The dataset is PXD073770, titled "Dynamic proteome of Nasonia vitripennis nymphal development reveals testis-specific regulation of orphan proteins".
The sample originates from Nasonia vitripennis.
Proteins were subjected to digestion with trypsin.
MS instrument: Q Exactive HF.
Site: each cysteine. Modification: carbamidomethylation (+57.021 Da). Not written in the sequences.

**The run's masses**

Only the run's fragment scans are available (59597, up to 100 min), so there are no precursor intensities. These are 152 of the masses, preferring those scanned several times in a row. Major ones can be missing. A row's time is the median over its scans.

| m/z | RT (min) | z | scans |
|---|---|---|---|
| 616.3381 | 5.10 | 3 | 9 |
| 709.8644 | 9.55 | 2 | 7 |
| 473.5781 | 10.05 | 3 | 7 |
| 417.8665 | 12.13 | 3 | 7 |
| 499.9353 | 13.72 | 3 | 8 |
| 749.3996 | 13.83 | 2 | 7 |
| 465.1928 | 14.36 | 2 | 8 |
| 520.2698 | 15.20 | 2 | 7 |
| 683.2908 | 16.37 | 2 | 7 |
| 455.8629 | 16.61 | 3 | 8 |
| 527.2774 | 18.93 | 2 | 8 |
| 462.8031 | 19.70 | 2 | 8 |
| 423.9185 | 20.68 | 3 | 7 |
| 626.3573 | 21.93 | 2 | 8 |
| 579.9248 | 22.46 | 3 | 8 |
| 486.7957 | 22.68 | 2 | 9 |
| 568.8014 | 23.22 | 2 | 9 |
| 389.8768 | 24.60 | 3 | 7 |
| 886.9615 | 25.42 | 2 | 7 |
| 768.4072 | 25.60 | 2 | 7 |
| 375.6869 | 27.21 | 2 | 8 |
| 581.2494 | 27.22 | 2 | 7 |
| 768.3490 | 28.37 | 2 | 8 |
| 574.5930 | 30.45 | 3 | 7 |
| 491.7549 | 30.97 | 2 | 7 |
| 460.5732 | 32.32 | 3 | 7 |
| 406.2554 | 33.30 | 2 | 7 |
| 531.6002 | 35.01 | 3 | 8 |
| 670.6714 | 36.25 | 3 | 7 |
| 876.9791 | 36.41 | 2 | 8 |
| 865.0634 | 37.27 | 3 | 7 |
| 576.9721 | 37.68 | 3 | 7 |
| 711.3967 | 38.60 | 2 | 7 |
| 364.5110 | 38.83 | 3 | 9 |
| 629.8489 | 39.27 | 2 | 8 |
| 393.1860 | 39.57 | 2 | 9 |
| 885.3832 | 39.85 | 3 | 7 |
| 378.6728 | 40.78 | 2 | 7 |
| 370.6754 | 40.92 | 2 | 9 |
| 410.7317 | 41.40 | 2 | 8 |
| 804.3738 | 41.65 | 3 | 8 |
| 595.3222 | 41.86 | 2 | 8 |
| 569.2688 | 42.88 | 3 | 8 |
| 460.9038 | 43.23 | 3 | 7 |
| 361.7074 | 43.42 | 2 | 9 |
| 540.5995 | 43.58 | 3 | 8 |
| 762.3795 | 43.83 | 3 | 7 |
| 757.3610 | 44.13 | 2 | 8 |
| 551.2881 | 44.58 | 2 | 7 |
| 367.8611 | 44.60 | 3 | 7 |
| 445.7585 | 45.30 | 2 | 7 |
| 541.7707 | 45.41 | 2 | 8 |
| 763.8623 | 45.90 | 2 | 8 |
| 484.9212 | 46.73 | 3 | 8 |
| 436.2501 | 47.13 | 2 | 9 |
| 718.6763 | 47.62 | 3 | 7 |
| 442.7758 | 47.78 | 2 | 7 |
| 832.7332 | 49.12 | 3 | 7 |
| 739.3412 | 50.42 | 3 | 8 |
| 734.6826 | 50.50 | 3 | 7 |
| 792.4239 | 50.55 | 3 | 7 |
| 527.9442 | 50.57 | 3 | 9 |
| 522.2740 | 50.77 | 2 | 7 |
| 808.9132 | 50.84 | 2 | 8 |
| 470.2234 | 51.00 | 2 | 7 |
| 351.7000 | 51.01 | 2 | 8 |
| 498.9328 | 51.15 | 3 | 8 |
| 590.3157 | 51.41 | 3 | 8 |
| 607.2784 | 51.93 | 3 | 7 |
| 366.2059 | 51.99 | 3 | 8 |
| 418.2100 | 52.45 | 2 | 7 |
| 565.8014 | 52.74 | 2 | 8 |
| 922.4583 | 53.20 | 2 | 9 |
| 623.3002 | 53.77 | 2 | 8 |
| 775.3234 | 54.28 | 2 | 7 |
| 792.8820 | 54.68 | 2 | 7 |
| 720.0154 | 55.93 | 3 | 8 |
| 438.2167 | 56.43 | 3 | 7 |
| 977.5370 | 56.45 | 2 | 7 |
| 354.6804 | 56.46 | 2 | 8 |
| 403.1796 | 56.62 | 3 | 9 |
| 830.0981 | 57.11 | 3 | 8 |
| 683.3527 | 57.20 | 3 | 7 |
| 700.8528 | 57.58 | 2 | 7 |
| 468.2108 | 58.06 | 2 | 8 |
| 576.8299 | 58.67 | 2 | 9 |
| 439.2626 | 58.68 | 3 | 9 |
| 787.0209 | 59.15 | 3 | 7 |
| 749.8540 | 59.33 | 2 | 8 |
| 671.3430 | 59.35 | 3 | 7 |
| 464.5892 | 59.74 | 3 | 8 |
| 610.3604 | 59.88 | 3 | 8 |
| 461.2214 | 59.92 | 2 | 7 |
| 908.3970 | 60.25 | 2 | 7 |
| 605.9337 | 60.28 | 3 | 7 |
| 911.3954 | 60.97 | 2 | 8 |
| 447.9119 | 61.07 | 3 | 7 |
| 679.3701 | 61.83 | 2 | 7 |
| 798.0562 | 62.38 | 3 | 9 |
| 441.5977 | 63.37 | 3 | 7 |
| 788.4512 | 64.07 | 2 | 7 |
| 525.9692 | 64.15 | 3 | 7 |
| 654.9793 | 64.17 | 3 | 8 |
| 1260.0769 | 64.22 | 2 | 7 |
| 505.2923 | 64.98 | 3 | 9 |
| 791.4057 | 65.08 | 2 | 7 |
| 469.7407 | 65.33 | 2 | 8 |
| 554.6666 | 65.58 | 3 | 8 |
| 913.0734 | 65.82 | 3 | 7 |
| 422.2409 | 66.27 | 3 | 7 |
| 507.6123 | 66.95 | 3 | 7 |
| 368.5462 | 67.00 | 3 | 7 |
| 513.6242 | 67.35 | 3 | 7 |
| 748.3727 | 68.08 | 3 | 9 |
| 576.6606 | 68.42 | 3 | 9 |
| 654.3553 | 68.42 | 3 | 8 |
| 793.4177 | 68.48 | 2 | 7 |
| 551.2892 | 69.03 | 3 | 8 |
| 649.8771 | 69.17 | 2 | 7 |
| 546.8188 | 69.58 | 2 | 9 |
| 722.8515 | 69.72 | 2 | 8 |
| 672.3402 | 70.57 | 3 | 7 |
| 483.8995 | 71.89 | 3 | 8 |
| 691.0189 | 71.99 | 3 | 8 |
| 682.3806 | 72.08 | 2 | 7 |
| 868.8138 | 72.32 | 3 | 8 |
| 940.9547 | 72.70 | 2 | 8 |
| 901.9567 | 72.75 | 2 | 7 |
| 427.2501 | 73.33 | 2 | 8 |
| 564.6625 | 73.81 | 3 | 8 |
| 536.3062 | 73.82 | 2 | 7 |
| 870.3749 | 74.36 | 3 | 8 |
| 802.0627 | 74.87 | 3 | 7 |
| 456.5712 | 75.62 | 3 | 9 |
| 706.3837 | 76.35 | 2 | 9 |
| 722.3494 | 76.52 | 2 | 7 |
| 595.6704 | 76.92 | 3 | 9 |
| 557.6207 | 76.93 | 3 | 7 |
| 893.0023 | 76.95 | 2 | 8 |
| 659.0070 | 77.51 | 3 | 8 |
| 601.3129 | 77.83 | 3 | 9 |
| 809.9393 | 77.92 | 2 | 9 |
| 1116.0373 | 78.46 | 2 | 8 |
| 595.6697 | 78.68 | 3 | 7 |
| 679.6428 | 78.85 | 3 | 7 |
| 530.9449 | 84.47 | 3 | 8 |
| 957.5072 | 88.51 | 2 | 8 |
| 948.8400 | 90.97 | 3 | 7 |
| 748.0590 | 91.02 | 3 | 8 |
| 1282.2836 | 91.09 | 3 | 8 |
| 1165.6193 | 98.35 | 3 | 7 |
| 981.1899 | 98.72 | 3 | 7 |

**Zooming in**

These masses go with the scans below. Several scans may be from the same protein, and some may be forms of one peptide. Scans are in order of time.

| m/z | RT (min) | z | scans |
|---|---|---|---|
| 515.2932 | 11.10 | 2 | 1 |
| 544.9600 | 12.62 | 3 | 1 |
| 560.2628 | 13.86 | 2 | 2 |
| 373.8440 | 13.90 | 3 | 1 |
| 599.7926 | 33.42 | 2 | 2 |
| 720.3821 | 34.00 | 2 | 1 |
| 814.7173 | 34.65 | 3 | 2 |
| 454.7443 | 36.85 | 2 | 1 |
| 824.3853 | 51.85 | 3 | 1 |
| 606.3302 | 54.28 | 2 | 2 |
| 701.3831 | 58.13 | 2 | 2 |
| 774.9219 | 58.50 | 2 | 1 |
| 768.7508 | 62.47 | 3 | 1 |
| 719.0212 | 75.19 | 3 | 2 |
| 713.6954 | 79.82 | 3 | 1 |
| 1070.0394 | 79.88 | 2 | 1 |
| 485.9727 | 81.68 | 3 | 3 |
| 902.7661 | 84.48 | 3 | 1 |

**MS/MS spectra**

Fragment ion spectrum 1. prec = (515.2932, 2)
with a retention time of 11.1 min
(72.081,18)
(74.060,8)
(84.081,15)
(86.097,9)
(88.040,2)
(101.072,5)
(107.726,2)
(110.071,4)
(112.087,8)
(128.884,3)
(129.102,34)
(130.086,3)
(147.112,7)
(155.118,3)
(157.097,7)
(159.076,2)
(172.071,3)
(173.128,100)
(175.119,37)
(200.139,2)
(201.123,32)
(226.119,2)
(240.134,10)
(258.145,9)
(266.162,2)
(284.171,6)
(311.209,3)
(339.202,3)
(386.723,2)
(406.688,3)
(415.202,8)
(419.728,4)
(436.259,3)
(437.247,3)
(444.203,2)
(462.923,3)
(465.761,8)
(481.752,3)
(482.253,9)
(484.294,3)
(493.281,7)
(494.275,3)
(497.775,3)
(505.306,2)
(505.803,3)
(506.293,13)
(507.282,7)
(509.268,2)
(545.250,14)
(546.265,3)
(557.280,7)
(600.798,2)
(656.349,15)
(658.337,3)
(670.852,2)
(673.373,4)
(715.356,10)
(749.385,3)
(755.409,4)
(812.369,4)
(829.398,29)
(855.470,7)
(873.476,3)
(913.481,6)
Suggested sequence: VGTVVNRER
Posterior probability: 0.98
Fragment ions:
175.119 → y1
673.373 → y5
386.723 → y6 2+
873.476 → y7
437.247 → y7 2+
465.761 → y8 2+
157.097 → b2
258.145 → b3
855.470 → b8
557.280 → y4-NH3
656.349 → y5-NH3
755.409 → y6-NH3
913.481 → y8-NH3
240.134 → b3-H2O
339.202 → b4-H2O
419.728 → b8-NH3 2+
129.102 → a2
506.293 → prec-H2O 2+
72.081 → immonium V
74.060 → immonium T
112.087 → immonium R-NH3

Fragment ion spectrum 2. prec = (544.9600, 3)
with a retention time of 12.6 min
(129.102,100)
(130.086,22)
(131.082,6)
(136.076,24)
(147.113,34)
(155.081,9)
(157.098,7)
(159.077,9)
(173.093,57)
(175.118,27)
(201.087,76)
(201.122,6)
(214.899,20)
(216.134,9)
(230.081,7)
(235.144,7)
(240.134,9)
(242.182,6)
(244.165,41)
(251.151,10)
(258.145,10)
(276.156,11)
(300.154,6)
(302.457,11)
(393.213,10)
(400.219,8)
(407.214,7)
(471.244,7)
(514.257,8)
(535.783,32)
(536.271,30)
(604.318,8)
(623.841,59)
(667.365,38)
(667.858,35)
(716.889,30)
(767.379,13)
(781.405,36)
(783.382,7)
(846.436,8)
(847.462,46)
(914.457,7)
Suggested sequence: AEVSPSSKPYSQKPK
Posterior probability: 0.99
Fragment ions:
147.113 → y1
244.165 → y2
847.462 → y7
623.841 → y11 2+
667.365 → y12 2+
716.889 → y13 2+
781.405 → y14 2+
201.087 → b2
300.154 → b3
129.102 → y1-H2O
130.086 → y1-NH3
173.093 → a2
216.134 → internal SK
400.219 → internal PSSK
136.076 → immonium Y

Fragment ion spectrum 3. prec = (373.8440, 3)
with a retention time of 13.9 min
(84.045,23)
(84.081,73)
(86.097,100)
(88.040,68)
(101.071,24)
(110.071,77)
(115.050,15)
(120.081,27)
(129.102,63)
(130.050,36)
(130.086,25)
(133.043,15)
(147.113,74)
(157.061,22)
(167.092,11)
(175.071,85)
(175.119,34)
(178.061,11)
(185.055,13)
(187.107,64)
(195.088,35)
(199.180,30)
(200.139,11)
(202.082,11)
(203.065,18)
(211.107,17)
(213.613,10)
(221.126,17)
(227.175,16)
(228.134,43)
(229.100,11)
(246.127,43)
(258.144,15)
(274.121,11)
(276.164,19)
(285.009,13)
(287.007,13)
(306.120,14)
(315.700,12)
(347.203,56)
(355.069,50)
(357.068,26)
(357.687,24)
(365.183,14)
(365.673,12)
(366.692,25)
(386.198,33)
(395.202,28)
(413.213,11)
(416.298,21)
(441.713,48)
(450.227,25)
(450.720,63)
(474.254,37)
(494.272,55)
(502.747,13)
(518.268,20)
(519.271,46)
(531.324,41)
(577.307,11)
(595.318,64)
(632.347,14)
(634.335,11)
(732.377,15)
Suggested sequence: DSQGHTFATR
Posterior probability: 0.99
Fragment ions:
175.119 → y1
276.164 → y2
347.203 → y3
494.272 → y4
595.318 → y5
732.377 → y6
366.692 → y6 2+
395.202 → y7 2+
502.747 → y9 2+
203.065 → b2
577.307 → y5-H2O
357.687 → y6-H2O 2+
386.198 → y7-H2O 2+
450.227 → y8-H2O 2+
450.720 → y8-NH3 2+
185.055 → b2-H2O
88.040 → a1
175.071 → a2
84.045 → immonium Q-NH3
101.071 → immonium Q
110.071 → immonium H
120.081 → immonium F

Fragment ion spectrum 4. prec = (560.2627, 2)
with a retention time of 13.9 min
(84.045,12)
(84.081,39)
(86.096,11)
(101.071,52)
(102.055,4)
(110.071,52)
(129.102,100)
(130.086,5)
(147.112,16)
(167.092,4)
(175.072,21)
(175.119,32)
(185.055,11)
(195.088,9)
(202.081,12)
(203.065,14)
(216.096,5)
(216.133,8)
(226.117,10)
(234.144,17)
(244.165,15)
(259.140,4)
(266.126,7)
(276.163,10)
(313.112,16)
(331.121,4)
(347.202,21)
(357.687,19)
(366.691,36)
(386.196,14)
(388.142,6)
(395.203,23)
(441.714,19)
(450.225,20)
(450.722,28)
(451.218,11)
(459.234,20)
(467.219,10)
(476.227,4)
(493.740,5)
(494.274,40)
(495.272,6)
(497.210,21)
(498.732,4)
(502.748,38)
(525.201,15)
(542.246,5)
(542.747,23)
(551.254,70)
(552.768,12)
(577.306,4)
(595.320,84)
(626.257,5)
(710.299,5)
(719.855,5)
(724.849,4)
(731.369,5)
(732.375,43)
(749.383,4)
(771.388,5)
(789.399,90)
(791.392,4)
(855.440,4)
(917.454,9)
The same neutral mass as scan 3, in a different charge state and at about the same time. Recurring here: that scan's y2, y3, y4, y5, y6, y6 2+, y7 2+ and y9 2+.
Suggested sequence: DSQGHTFATR
Posterior probability: 0.99
Fragment ions:
175.119 → y1
276.163 → y2
347.202 → y3
494.274 → y4
595.320 → y5
732.375 → y6
366.691 → y6 2+
789.399 → y7
395.203 → y7 2+
917.454 → y8
459.234 → y8 2+
502.748 → y9 2+
203.065 → b2
331.121 → b3
388.142 → b4
525.201 → b5
626.257 → b6
259.140 → y2-NH3
577.306 → y5-H2O
357.687 → y6-H2O 2+
771.388 → y7-H2O
386.196 → y7-H2O 2+
450.225 → y8-H2O 2+
450.722 → y8-NH3 2+
493.740 → y9-H2O 2+
185.055 → b2-H2O
313.112 → b3-H2O
175.072 → a2
497.210 → a5
551.254 → prec-H2O 2+
167.092 → internal GH-CO
195.088 → internal GH
216.096 → internal SQ
84.045 → immonium Q-NH3
101.071 → immonium Q
110.071 → immonium H

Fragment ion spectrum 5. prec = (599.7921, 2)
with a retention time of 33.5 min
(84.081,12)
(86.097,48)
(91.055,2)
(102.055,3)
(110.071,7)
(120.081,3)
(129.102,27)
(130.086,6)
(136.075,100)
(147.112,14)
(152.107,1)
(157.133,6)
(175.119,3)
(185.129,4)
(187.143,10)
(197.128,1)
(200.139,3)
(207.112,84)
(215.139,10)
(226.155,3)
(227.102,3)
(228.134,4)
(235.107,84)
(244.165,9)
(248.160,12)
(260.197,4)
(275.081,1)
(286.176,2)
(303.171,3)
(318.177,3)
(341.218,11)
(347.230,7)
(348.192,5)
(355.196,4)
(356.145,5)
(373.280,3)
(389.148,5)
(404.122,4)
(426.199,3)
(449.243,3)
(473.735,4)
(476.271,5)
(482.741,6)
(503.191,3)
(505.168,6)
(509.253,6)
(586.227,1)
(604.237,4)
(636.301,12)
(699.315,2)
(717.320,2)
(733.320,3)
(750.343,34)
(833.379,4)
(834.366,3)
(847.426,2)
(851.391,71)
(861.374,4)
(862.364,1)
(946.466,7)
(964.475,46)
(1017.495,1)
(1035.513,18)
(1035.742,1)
Suggested sequence: YALTNCEVTK
Posterior probability: 0.99
Fragment ions:
147.112 → y1
248.160 → y2
347.230 → y3
476.271 → y4
636.301 → y5
750.343 → y6
851.391 → y7
426.199 → y7 2+
964.475 → y8
482.741 → y8 2+
1035.513 → y9
235.107 → b2
348.192 → b3
449.243 → b4
129.102 → y1-H2O
130.086 → y1-NH3
733.320 → y6-NH3
833.379 → y7-H2O
834.366 → y7-NH3
946.466 → y8-H2O
473.735 → y8-H2O 2+
1017.495 → y9-H2O
509.253 → y9-H2O 2+
207.112 → a2
157.133 → internal AL-CO
185.129 → internal AL
187.143 → internal LT-CO
197.128 → internal LT-H2O
215.139 → internal LT
275.081 → internal NC
286.176 → internal ALT
389.148 → internal CEV
404.122 → internal NCE
503.191 → internal NCEV
505.168 → internal TNCE
84.081 → immonium K-NH3
86.097 → immonium L/I
102.055 → immonium E
136.075 → immonium Y

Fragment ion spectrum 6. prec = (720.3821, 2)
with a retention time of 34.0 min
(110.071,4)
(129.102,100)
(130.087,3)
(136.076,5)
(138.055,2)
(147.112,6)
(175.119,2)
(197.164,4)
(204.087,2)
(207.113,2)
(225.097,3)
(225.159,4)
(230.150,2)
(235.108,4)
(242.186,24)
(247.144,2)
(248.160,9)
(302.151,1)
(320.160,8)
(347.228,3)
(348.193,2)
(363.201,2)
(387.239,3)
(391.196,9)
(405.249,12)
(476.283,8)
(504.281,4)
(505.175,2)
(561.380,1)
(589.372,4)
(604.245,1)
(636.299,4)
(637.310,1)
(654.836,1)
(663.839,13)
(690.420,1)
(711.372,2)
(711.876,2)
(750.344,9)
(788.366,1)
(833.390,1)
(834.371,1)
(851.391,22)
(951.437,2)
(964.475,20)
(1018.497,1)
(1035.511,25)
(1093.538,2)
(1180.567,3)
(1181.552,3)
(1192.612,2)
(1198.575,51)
Compared with scan 5, the neutral mass is about 241.18 Da heavier. Recurring here: that scan's y1, y2, y3, y5, y6, y7 and y9. Moved by the same mass: scan 5's b2 to 476.283 (b4 here), b3 to 589.372 (b5 here), b4 to 690.420 (b6 here).
Suggested sequence: LKYALTNCEVTK
Posterior probability: 0.99
Fragment ions:
147.112 → y1
248.160 → y2
347.228 → y3
636.299 → y5
750.344 → y6
851.391 → y7
1035.511 → y9
1198.575 → y10
663.839 → y11 2+
242.186 → b2
405.249 → b3
476.283 → b4
589.372 → b5
690.420 → b6
1093.538 → b9
1192.612 → b10
129.102 → y1-H2O
130.087 → y1-NH3
230.150 → y2-H2O
834.371 → y7-NH3
1180.567 → y10-H2O
1181.552 → y10-NH3
654.836 → y11-H2O 2+
225.159 → b2-NH3
387.239 → b3-H2O
711.372 → prec-H2O 2+
207.113 → internal YA-CO
235.108 → internal YA
348.193 → internal YAL
363.201 → internal KYA
136.076 → immonium Y
711.876 → prec-H2O 2+ isotope

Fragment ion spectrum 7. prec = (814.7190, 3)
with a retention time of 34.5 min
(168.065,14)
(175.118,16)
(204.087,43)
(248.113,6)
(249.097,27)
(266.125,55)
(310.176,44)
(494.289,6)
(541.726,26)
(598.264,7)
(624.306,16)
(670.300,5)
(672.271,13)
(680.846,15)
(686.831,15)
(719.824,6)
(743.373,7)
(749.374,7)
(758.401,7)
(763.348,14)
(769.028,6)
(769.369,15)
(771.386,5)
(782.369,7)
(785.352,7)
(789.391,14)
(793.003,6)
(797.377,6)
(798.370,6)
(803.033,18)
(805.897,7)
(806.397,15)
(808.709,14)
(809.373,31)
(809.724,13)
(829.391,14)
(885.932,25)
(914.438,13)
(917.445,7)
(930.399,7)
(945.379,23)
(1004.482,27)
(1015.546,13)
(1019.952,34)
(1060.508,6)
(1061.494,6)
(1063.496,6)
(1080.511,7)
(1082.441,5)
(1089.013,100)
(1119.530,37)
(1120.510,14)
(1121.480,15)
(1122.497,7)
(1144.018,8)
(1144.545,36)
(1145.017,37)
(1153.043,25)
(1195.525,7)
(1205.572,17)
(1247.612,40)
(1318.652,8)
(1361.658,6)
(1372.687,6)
Compared with scan 4, this peptide measures about 1322.62 Da heavier. The peaks in common include scan 4's y1, y7 and y8.
Suggested sequence: HQGSFDICHIKDSQGHTFATR
Posterior probability: 0.99
Fragment ions:
175.118 → y1
789.391 → y7
917.445 → y8
1004.482 → y9
1119.530 → y10
1247.612 → y11
624.306 → y11 2+
680.846 → y12 2+
749.374 → y13 2+
829.391 → y14 2+
885.932 → y15 2+
1060.508 → y18 2+
1089.013 → y19 2+
1153.043 → y20 2+
769.028 → y20 3+
266.125 → b2
672.271 → b6
785.352 → b7
945.379 → b8
1082.441 → b9
541.726 → b9 2+
1195.525 → b10
598.264 → b10 2+
719.824 → b12 2+
763.348 → b13 2+
771.386 → y7-H2O
1080.511 → y19-NH3 2+
1144.018 → y20-H2O 2+
1144.545 → y20-NH3 2+
248.113 → b2-H2O
249.097 → b2-NH3
808.709 → prec-H2O 3+
769.369 → y20 3+ isotope

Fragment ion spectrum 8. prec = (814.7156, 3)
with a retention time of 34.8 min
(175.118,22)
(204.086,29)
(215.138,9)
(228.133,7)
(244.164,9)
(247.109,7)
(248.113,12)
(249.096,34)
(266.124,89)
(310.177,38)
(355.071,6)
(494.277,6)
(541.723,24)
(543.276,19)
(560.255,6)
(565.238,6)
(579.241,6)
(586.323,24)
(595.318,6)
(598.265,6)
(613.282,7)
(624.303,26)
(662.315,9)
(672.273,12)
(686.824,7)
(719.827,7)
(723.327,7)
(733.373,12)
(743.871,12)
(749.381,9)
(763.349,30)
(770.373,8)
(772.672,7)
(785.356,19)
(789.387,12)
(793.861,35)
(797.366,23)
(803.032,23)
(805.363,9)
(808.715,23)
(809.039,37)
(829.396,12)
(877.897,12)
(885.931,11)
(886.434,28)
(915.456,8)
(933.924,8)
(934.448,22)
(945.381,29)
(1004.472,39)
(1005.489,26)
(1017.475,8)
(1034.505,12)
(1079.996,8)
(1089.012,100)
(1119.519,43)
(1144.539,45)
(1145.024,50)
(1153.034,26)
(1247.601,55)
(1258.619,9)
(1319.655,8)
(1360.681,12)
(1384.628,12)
The same precursor as scan 7 and at about the same time. The peaks in common include that scan's y10, y11, y11 2+, y13 2+, y14 2+, y15 2+, y19 2+ and y20 2+.
Suggested sequence: HQGSFDICHIKDSQGHTFATR
Posterior probability: 0.99
Fragment ions:
175.118 → y1
494.277 → y4
595.318 → y5
789.387 → y7
1004.472 → y9
1119.519 → y10
560.255 → y10 2+
1247.601 → y11
624.303 → y11 2+
1360.681 → y12
749.381 → y13 2+
829.396 → y14 2+
885.931 → y15 2+
1089.012 → y19 2+
1153.034 → y20 2+
266.124 → b2
672.273 → b6
785.356 → b7
945.381 → b8
541.723 → b9 2+
598.265 → b10 2+
662.315 → b11 2+
719.827 → b12 2+
763.349 → b13 2+
934.448 → y16-H2O 2+
1079.996 → y19-H2O 2+
1144.539 → y20-NH3 2+
248.113 → b2-H2O
249.096 → b2-NH3
808.715 → prec-H2O 3+
809.039 → prec-NH3 3+

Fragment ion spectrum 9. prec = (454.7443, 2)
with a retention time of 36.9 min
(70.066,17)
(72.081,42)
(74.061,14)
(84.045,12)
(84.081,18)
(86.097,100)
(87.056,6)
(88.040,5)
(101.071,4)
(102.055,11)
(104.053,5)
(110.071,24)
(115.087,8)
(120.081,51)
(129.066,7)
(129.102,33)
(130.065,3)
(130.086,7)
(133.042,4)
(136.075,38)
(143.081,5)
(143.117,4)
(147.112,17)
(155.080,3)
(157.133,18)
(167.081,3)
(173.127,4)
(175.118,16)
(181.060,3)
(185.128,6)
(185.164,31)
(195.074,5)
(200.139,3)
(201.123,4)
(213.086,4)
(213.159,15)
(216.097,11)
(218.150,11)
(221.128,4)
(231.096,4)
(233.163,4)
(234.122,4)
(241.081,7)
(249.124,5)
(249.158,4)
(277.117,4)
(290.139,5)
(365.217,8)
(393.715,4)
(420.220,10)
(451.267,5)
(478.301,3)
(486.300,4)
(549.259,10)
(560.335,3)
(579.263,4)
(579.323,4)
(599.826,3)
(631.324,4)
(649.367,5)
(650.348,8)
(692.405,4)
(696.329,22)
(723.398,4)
Suggested sequence: VLFESTGR
Posterior probability: 0.95
Fragment ions:
175.118 → y1
420.220 → y4
549.259 → y5
696.329 → y6
213.159 → b2
185.164 → a2
249.124 → internal FE-CO
277.117 → internal FE
72.081 → immonium V
74.061 → immonium T
84.045 → immonium E-H2O
86.097 → immonium L/I
102.055 → immonium E
120.081 → immonium F

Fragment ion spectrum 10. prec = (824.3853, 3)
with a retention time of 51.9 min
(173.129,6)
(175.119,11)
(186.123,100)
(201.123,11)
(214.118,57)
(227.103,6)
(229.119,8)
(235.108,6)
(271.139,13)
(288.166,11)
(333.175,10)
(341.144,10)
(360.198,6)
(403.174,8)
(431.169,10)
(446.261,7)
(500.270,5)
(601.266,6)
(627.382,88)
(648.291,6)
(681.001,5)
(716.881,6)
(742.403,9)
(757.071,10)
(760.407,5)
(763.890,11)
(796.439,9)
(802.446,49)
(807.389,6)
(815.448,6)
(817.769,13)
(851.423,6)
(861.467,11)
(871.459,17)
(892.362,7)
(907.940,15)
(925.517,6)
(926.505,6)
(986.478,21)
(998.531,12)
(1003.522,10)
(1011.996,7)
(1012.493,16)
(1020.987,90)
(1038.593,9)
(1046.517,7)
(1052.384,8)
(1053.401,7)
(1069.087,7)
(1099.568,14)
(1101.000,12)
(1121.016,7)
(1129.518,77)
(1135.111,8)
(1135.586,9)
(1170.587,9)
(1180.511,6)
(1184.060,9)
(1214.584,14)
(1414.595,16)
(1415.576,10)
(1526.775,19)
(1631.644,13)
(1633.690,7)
Suggested sequence: NVGCPENSSPSKDIDEDPLLER
Posterior probability: 0.99
Fragment ions:
175.119 → y1
627.382 → y5
742.403 → y6
871.459 → y7
986.478 → y8
1099.568 → y9
1214.584 → y10
1526.775 → y13
763.890 → y13 2+
807.389 → y14 2+
907.940 → y16 2+
1020.987 → y18 2+
1101.000 → y19 2+
1129.518 → y20 2+
214.118 → b2
271.139 → b3
431.169 → b4
1011.996 → y18-H2O 2+
1012.493 → y18-NH3 2+
1121.016 → y20-NH3 2+
186.123 → a2
403.174 → a4
227.103 → internal PE
229.119 → internal DI
341.144 → internal PEN
Probably mixed in: VTPQRTEIILM[+15.9949]ATHTQSVLGEK/3 at m/z 823.45, with b2 201.123, y3 333.175, y4 446.261, y8 861.467, y9 998.531, b9 1038.593

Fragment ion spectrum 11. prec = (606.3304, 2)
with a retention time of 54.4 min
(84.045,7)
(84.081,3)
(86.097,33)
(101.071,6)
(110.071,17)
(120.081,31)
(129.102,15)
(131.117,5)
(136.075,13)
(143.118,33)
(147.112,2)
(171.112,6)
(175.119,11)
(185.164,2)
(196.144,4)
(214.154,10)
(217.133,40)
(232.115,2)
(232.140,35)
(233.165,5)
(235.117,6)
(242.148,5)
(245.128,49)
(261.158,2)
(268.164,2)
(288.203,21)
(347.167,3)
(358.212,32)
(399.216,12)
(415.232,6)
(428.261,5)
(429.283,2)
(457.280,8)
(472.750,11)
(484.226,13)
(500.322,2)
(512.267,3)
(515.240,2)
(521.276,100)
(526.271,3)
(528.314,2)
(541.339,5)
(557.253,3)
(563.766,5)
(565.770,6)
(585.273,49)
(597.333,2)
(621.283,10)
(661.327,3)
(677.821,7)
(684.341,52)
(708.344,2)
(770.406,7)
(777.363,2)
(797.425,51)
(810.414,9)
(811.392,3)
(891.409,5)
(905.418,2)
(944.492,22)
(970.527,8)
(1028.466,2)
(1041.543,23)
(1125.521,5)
Suggested sequence: GIPFLVTHDGR
Posterior probability: 0.99
Fragment ions:
175.119 → y1
232.140 → y2
347.167 → y3
484.226 → y4
585.273 → y5
684.341 → y6
797.425 → y7
399.216 → y7 2+
944.492 → y8
472.750 → y8 2+
1041.543 → y9
521.276 → y9 2+
171.112 → b2
268.164 → b3
415.232 → b4
528.314 → b5
512.267 → y9-H2O 2+
143.118 → a2
500.322 → a5
217.133 → internal PF-CO
233.165 → internal FL-CO
245.128 → internal PF
261.158 → internal FL
358.212 → internal IPF
457.280 → internal PFLV
86.097 → immonium L/I
110.071 → immonium H
120.081 → immonium F

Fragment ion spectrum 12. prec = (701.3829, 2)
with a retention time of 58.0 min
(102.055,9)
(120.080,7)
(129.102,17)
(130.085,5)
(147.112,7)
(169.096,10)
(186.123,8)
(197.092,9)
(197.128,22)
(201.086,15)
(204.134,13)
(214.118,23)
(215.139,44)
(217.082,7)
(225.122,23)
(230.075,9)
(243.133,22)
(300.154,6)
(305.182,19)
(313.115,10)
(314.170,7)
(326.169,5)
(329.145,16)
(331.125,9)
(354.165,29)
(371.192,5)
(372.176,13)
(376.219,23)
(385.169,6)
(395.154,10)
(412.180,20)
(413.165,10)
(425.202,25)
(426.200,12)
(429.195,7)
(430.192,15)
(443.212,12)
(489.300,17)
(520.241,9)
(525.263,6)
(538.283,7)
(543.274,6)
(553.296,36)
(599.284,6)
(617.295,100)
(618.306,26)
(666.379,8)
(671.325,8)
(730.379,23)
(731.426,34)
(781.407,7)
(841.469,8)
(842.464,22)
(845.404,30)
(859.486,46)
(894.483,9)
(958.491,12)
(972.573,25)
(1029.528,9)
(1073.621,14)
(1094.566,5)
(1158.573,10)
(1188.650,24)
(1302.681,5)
Suggested sequence: VNDTIQLEIATGK
Posterior probability: 0.99
Fragment ions:
147.112 → y1
204.134 → y2
305.182 → y3
376.219 → y4
489.300 → y5
731.426 → y7
859.486 → y8
972.573 → y9
1073.621 → y10
1188.650 → y11
1302.681 → y12
214.118 → b2
329.145 → b3
430.192 → b4
543.274 → b5
671.325 → b6
129.102 → y1-H2O
130.085 → y1-NH3
841.469 → y8-H2O
842.464 → y8-NH3
197.092 → b2-NH3
412.180 → b4-H2O
413.165 → b4-NH3
525.263 → b5-H2O
186.123 → a2
313.115 → internal NDT-H2O
314.170 → internal EIA
331.125 → internal NDT
371.192 → internal QLE
102.055 → immonium E
Probably mixed in: EIEALDLPPM[+15.9949]EK/2 at m/z 700.85, with b2 243.133, b3 372.176, b4 443.212, y4 520.241, y5 617.295, y6 730.379, y7 845.404, y8 958.491, y9 1029.528, y10 1158.573

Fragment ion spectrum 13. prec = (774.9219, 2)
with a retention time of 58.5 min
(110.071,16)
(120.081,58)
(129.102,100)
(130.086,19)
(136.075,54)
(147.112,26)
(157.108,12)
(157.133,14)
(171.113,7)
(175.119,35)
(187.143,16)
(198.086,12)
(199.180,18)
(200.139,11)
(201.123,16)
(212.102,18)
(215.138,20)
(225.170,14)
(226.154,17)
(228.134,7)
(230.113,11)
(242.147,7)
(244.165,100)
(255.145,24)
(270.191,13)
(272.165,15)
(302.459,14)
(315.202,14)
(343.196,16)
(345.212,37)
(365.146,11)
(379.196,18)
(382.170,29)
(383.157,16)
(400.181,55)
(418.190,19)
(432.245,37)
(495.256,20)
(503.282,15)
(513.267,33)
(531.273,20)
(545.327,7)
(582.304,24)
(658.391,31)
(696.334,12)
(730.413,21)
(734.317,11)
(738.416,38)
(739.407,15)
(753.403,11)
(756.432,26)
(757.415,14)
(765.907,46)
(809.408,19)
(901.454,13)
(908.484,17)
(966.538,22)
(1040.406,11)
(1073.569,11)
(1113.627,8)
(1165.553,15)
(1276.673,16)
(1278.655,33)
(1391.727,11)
Suggested sequence: LGLNDKVLFESTGR
Posterior probability: 0.90
Fragment ions:
175.119 → y1
696.334 → y6
809.408 → y7
908.484 → y8
171.113 → b2
513.267 → b5
157.108 → y1-H2O
495.256 → b5-H2O
120.081 → immonium F

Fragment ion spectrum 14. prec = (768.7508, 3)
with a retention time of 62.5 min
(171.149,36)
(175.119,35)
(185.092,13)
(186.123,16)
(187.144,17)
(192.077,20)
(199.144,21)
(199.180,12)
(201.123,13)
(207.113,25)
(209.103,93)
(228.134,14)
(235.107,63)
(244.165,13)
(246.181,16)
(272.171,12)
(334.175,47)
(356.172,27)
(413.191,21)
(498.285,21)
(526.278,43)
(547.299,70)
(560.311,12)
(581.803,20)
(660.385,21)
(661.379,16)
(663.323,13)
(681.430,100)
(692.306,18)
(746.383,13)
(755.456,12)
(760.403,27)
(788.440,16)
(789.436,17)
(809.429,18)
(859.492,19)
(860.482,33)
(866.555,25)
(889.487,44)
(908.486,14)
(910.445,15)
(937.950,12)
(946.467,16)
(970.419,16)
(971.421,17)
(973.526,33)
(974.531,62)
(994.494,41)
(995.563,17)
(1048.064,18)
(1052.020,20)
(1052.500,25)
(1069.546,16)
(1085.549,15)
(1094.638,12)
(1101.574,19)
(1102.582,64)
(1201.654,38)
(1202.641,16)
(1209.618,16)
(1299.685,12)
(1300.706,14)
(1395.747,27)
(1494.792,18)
Suggested sequence: AHFGLPSVVGEDVEGKPPIQVK at M+1
Posterior probability: 0.99
Fragment ions:
246.181 → y2
244.165 → y4 2+
681.430 → y6
866.555 → y8
1094.638 → y10
1395.747 → y13
1494.792 → y14
889.487 → y17 2+
974.531 → y19 2+
1048.064 → y20 2+
209.103 → b2
356.172 → b3
413.191 → b4
526.278 → b5
809.429 → b8
908.486 → b9
788.440 → y15-H2O 2+

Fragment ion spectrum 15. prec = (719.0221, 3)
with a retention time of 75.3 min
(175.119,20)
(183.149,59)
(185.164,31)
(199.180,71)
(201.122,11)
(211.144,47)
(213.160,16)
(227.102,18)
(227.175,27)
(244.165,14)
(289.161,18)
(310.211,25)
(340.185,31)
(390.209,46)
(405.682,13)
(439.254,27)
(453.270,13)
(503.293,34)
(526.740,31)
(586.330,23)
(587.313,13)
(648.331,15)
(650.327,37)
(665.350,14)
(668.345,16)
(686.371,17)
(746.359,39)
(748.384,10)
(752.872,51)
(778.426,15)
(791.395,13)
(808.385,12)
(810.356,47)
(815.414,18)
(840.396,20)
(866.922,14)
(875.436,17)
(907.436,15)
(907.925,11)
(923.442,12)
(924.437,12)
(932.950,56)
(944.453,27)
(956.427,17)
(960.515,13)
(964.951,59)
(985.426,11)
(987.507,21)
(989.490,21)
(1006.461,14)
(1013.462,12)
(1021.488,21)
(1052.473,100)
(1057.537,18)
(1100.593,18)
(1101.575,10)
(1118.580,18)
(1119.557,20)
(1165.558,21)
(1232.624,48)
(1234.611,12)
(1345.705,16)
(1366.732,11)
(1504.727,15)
Suggested sequence: ILDSIRFDTGNLCM[+15.9949]ITGGR
Posterior probability: 0.90
Fragment ions:
175.119 → y1
289.161 → y3
390.209 → y4
503.293 → y5
650.327 → y6
810.356 → y7
405.682 → y7 2+
923.442 → y8
907.436 → y16 2+
964.951 → y17 2+
1021.488 → y18 2+
227.175 → b2
960.515 → b8
1118.580 → b10
1232.624 → b11
1345.705 → b12
586.330 → y6-CH4SO
746.359 → y7-CH4SO
875.436 → y16-CH4SO 2+
932.950 → y17-CH4SO 2+
956.427 → y17-NH3 2+
989.490 → y18-CH4SO 2+
199.180 → a2
Probably mixed in: IVPIVEPEILPDGDHDLQR/3 at m/z 719.05, with b2 213.160, b3 310.211, y5 668.345, y7 840.396, y9 1052.473, y10 1165.558, y13 1504.727

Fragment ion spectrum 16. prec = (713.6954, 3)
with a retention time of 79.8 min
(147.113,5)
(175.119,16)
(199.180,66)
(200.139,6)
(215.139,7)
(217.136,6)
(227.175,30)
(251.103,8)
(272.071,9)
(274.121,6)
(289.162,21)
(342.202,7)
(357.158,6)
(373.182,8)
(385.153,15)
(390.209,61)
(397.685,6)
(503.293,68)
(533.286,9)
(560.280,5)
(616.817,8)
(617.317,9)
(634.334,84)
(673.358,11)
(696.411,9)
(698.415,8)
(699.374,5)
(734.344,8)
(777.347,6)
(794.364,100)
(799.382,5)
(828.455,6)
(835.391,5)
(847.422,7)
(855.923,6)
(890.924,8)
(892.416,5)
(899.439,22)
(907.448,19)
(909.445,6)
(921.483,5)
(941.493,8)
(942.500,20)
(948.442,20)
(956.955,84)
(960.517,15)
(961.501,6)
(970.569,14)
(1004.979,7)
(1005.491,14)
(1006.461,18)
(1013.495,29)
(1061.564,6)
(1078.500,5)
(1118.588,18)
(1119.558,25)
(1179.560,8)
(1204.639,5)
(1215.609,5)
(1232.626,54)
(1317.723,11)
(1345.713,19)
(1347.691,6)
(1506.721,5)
Against scan 15, this peptide measures about 15.98 Da lighter. The peaks in common include scan 15's b8, b10, b11, b12, y1, y3, y4 and y5. Moved by the same mass, divided by the ion's charge: that scan's y6 to 634.334, y7 to 794.364, y7 2+ to 397.685, y8 to 907.448, y16 2+ to 899.439.
Suggested sequence: ILDSIRFDTGNLCMITGGR
Posterior probability: 0.99
Fragment ions:
175.119 → y1
289.162 → y3
390.209 → y4
503.293 → y5
634.334 → y6
794.364 → y7
397.685 → y7 2+
907.448 → y8
1179.560 → y11
799.382 → y14 2+
855.923 → y15 2+
899.439 → y16 2+
956.955 → y17 2+
1013.495 → y18 2+
227.175 → b2
342.202 → b3
698.415 → b6
960.517 → b8
1061.564 → b9
1118.588 → b10
1232.626 → b11
616.817 → b11 2+
1345.713 → b12
673.358 → b12 2+
373.182 → y4-NH3
890.924 → y16-NH3 2+
948.442 → y17-NH3 2+
1004.979 → y18-NH3 2+
828.455 → b7-NH3
942.500 → b8-H2O
1215.609 → b11-NH3
199.180 → a2
1204.639 → a11
1317.723 → a12
215.139 → internal IT
274.121 → internal LC
617.317 → b11 2+ isotope

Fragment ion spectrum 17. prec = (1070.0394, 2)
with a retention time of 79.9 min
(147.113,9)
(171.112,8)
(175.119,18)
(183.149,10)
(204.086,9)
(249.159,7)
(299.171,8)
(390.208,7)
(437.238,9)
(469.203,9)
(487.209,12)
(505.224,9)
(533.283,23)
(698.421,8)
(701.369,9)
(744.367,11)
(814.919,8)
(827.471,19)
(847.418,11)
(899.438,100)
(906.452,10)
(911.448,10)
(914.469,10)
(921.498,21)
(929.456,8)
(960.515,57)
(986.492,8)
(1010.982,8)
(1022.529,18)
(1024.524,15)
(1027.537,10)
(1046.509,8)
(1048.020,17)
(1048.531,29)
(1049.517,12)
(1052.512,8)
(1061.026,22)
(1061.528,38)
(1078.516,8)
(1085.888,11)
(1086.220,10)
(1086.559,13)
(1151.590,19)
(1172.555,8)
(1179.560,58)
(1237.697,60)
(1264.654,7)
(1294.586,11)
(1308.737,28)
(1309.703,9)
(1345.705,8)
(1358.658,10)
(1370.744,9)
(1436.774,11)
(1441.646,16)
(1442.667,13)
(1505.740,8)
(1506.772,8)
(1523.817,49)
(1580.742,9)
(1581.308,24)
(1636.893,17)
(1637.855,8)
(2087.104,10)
The same neutral mass as scan 16, at another charge and at about the same time. Recurring here: that scan's b6, b8, b12, y1, y4, y11 and y16 2+.
Suggested sequence: ILDSIRFDTGNLCMITGGR
Posterior probability: 0.99
Fragment ions:
175.119 → y1
390.208 → y4
1078.516 → y10
1179.560 → y11
1294.586 → y12
1441.646 → y13
899.438 → y16 2+
698.421 → b6
960.515 → b8
1345.705 → b12
1505.740 → b13
1580.742 → y14-NH3
847.418 → y15-NH3 2+
827.471 → b7-H2O
744.367 → b13-H2O 2+
1061.026 → prec-H2O 2+
1061.528 → prec-NH3 2+

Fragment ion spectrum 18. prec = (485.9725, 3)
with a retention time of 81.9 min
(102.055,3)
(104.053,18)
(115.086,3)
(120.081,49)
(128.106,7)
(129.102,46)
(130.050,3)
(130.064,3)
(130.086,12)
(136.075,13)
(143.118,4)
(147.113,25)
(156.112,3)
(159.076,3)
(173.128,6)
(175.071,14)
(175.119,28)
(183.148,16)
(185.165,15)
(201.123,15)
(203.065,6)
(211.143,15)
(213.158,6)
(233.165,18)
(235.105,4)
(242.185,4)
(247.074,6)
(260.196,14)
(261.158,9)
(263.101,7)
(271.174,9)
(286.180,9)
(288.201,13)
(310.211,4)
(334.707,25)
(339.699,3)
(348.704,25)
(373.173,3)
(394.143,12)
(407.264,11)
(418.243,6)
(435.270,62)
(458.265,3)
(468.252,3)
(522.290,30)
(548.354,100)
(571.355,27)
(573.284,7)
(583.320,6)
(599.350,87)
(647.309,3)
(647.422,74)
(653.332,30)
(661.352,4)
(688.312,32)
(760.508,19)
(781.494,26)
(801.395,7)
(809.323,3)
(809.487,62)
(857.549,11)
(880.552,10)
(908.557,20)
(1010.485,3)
Suggested sequence: LRESLPLVIFLR
Posterior probability: 0.99
Fragment ions:
175.119 → y1
288.201 → y2
435.270 → y3
548.354 → y4
647.422 → y5
760.508 → y6
599.350 → b5
348.704 → b6 2+
809.487 → b7
908.557 → b8
271.174 → y2-NH3
418.243 → y3-NH3
468.252 → b4-H2O
339.699 → b6-H2O 2+
571.355 → a5
781.494 → a7
173.128 → internal SL-CO
183.148 → internal LP-CO
185.165 → internal LV-CO
201.123 → internal SL
211.143 → internal LP
213.158 → internal LV
233.165 → internal IF-CO
261.158 → internal IF
310.211 → internal PLV
102.055 → immonium E
120.081 → immonium F

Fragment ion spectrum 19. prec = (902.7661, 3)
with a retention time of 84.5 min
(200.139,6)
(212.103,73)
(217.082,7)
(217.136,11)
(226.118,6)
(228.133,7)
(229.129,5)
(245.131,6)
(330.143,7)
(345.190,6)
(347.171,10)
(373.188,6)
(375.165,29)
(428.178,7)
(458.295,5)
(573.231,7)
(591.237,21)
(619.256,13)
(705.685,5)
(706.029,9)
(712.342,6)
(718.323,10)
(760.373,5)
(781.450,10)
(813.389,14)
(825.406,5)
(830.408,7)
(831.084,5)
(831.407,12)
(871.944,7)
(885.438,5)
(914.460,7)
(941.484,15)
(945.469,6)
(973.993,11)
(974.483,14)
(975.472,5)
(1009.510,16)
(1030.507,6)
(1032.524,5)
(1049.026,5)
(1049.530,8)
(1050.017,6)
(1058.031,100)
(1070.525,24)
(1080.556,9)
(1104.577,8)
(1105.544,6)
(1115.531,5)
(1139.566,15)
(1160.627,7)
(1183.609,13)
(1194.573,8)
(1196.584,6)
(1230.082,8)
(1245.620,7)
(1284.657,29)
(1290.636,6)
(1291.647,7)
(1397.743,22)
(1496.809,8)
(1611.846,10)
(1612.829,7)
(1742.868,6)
Suggested sequence: TDPNYPAGFMDVITIEKTNEFFR at M+1
Posterior probability: 0.99
Fragment ions:
712.342 → y5
813.389 → y6
941.484 → y7
1070.525 → y8
1183.609 → y9
1284.657 → y10
1397.743 → y11
1496.809 → y12
1611.846 → y13
1742.868 → y14
871.944 → y14 2+
945.469 → y15 2+
973.993 → y16 2+
1009.510 → y17 2+
1058.031 → y18 2+
1139.566 → y19 2+
1196.584 → y20 2+
830.408 → y21 3+
217.082 → b2
428.178 → b4
591.237 → b5
1049.026 → y18-H2O 2+
573.231 → b5-H2O
212.103 → internal PN
226.118 → internal PAG
373.188 → internal PAGF
375.165 → internal PNY
619.256 → internal PAGFMD
1049.530 → y18-H2O 2+ isotope

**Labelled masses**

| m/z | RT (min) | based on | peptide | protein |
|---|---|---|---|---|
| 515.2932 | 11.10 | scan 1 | VGTVVNRER | 40S ribosomal protein S4 (A0A7M7G1B5) |
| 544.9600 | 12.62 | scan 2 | AEVSPSSKPYSQKPK | Chitin-binding type-2 domain-containing protein (A0A7M7LVA6) |
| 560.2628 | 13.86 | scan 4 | DSQGHTFATR | 40S ribosomal protein S4 (A0A7M7G1B5) |
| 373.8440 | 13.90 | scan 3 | DSQGHTFATR | 40S ribosomal protein S4 (A0A7M7G1B5) |
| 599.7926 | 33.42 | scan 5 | YALTNCEVTK | 40S ribosomal protein S4 (A0A7M7G1B5) |
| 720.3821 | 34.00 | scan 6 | LKYALTNCEVTK | 40S ribosomal protein S4 (A0A7M7G1B5) |
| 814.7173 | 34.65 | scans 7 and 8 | HQGSFDICHIKDSQGHTFATR | 40S ribosomal protein S4 (A0A7M7G1B5) |
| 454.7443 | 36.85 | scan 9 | VLFESTGR | MHD domain-containing protein (A0A7M7GGP1) |
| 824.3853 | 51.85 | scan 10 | NVGCPENSSPSKDIDEDPLLER | Chitin-binding type-2 domain-containing protein (A0A7M7LVA6) |
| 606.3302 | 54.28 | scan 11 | GIPFLVTHDGR | 40S ribosomal protein S4 (A0A7M7G1B5) |
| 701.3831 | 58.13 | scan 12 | VNDTIQLEIATGK | 40S ribosomal protein S4 (A0A7M7G1B5) |
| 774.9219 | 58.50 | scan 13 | LGLNDKVLFESTGR | MHD domain-containing protein (A0A7M7GGP1) |
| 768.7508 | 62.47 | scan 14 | AHFGLPSVVGEDVEGKPPIQVK at M+1 | MHD domain-containing protein (A0A7M7GGP1) |
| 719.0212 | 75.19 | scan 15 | ILDSIRFDTGNLCM[+15.9949]ITGGR | 40S ribosomal protein S4 (A0A7M7G1B5) |
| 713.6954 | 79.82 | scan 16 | ILDSIRFDTGNLCMITGGR | 40S ribosomal protein S4 (A0A7M7G1B5) |
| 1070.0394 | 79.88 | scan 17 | ILDSIRFDTGNLCMITGGR | 40S ribosomal protein S4 (A0A7M7G1B5) |
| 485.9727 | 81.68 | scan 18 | LRESLPLVIFLR | 40S ribosomal protein S4 (A0A7M7G1B5) |
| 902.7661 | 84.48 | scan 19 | TDPNYPAGFMDVITIEKTNEFFR at M+1 | 40S ribosomal protein S4 (A0A7M7G1B5) |

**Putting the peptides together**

- Scans 1, 3, 4, 5, 6, 7, 8, 11, 12, 15, 16, 17, 18 and 19: 10 peptides of 40S ribosomal protein S4 (100115802, A0A7M7G1B5). These scans cover residues 38-49, 52-63, 78-100, 135-145, 156-187 and 192-221 of its 262 residues.
- Scans 2 and 10: 2 peptides of Chitin-binding type-2 domain-containing protein (A0A7M7LVA6). These scans cover residues 89-110 and 323-337 of its 844 residues.
- Scans 9, 13 and 14: 3 peptides of MHD domain-containing protein (100114796, A0A7M7GGP1). These scans cover residues 211-224 and 357-378 of its 422 residues.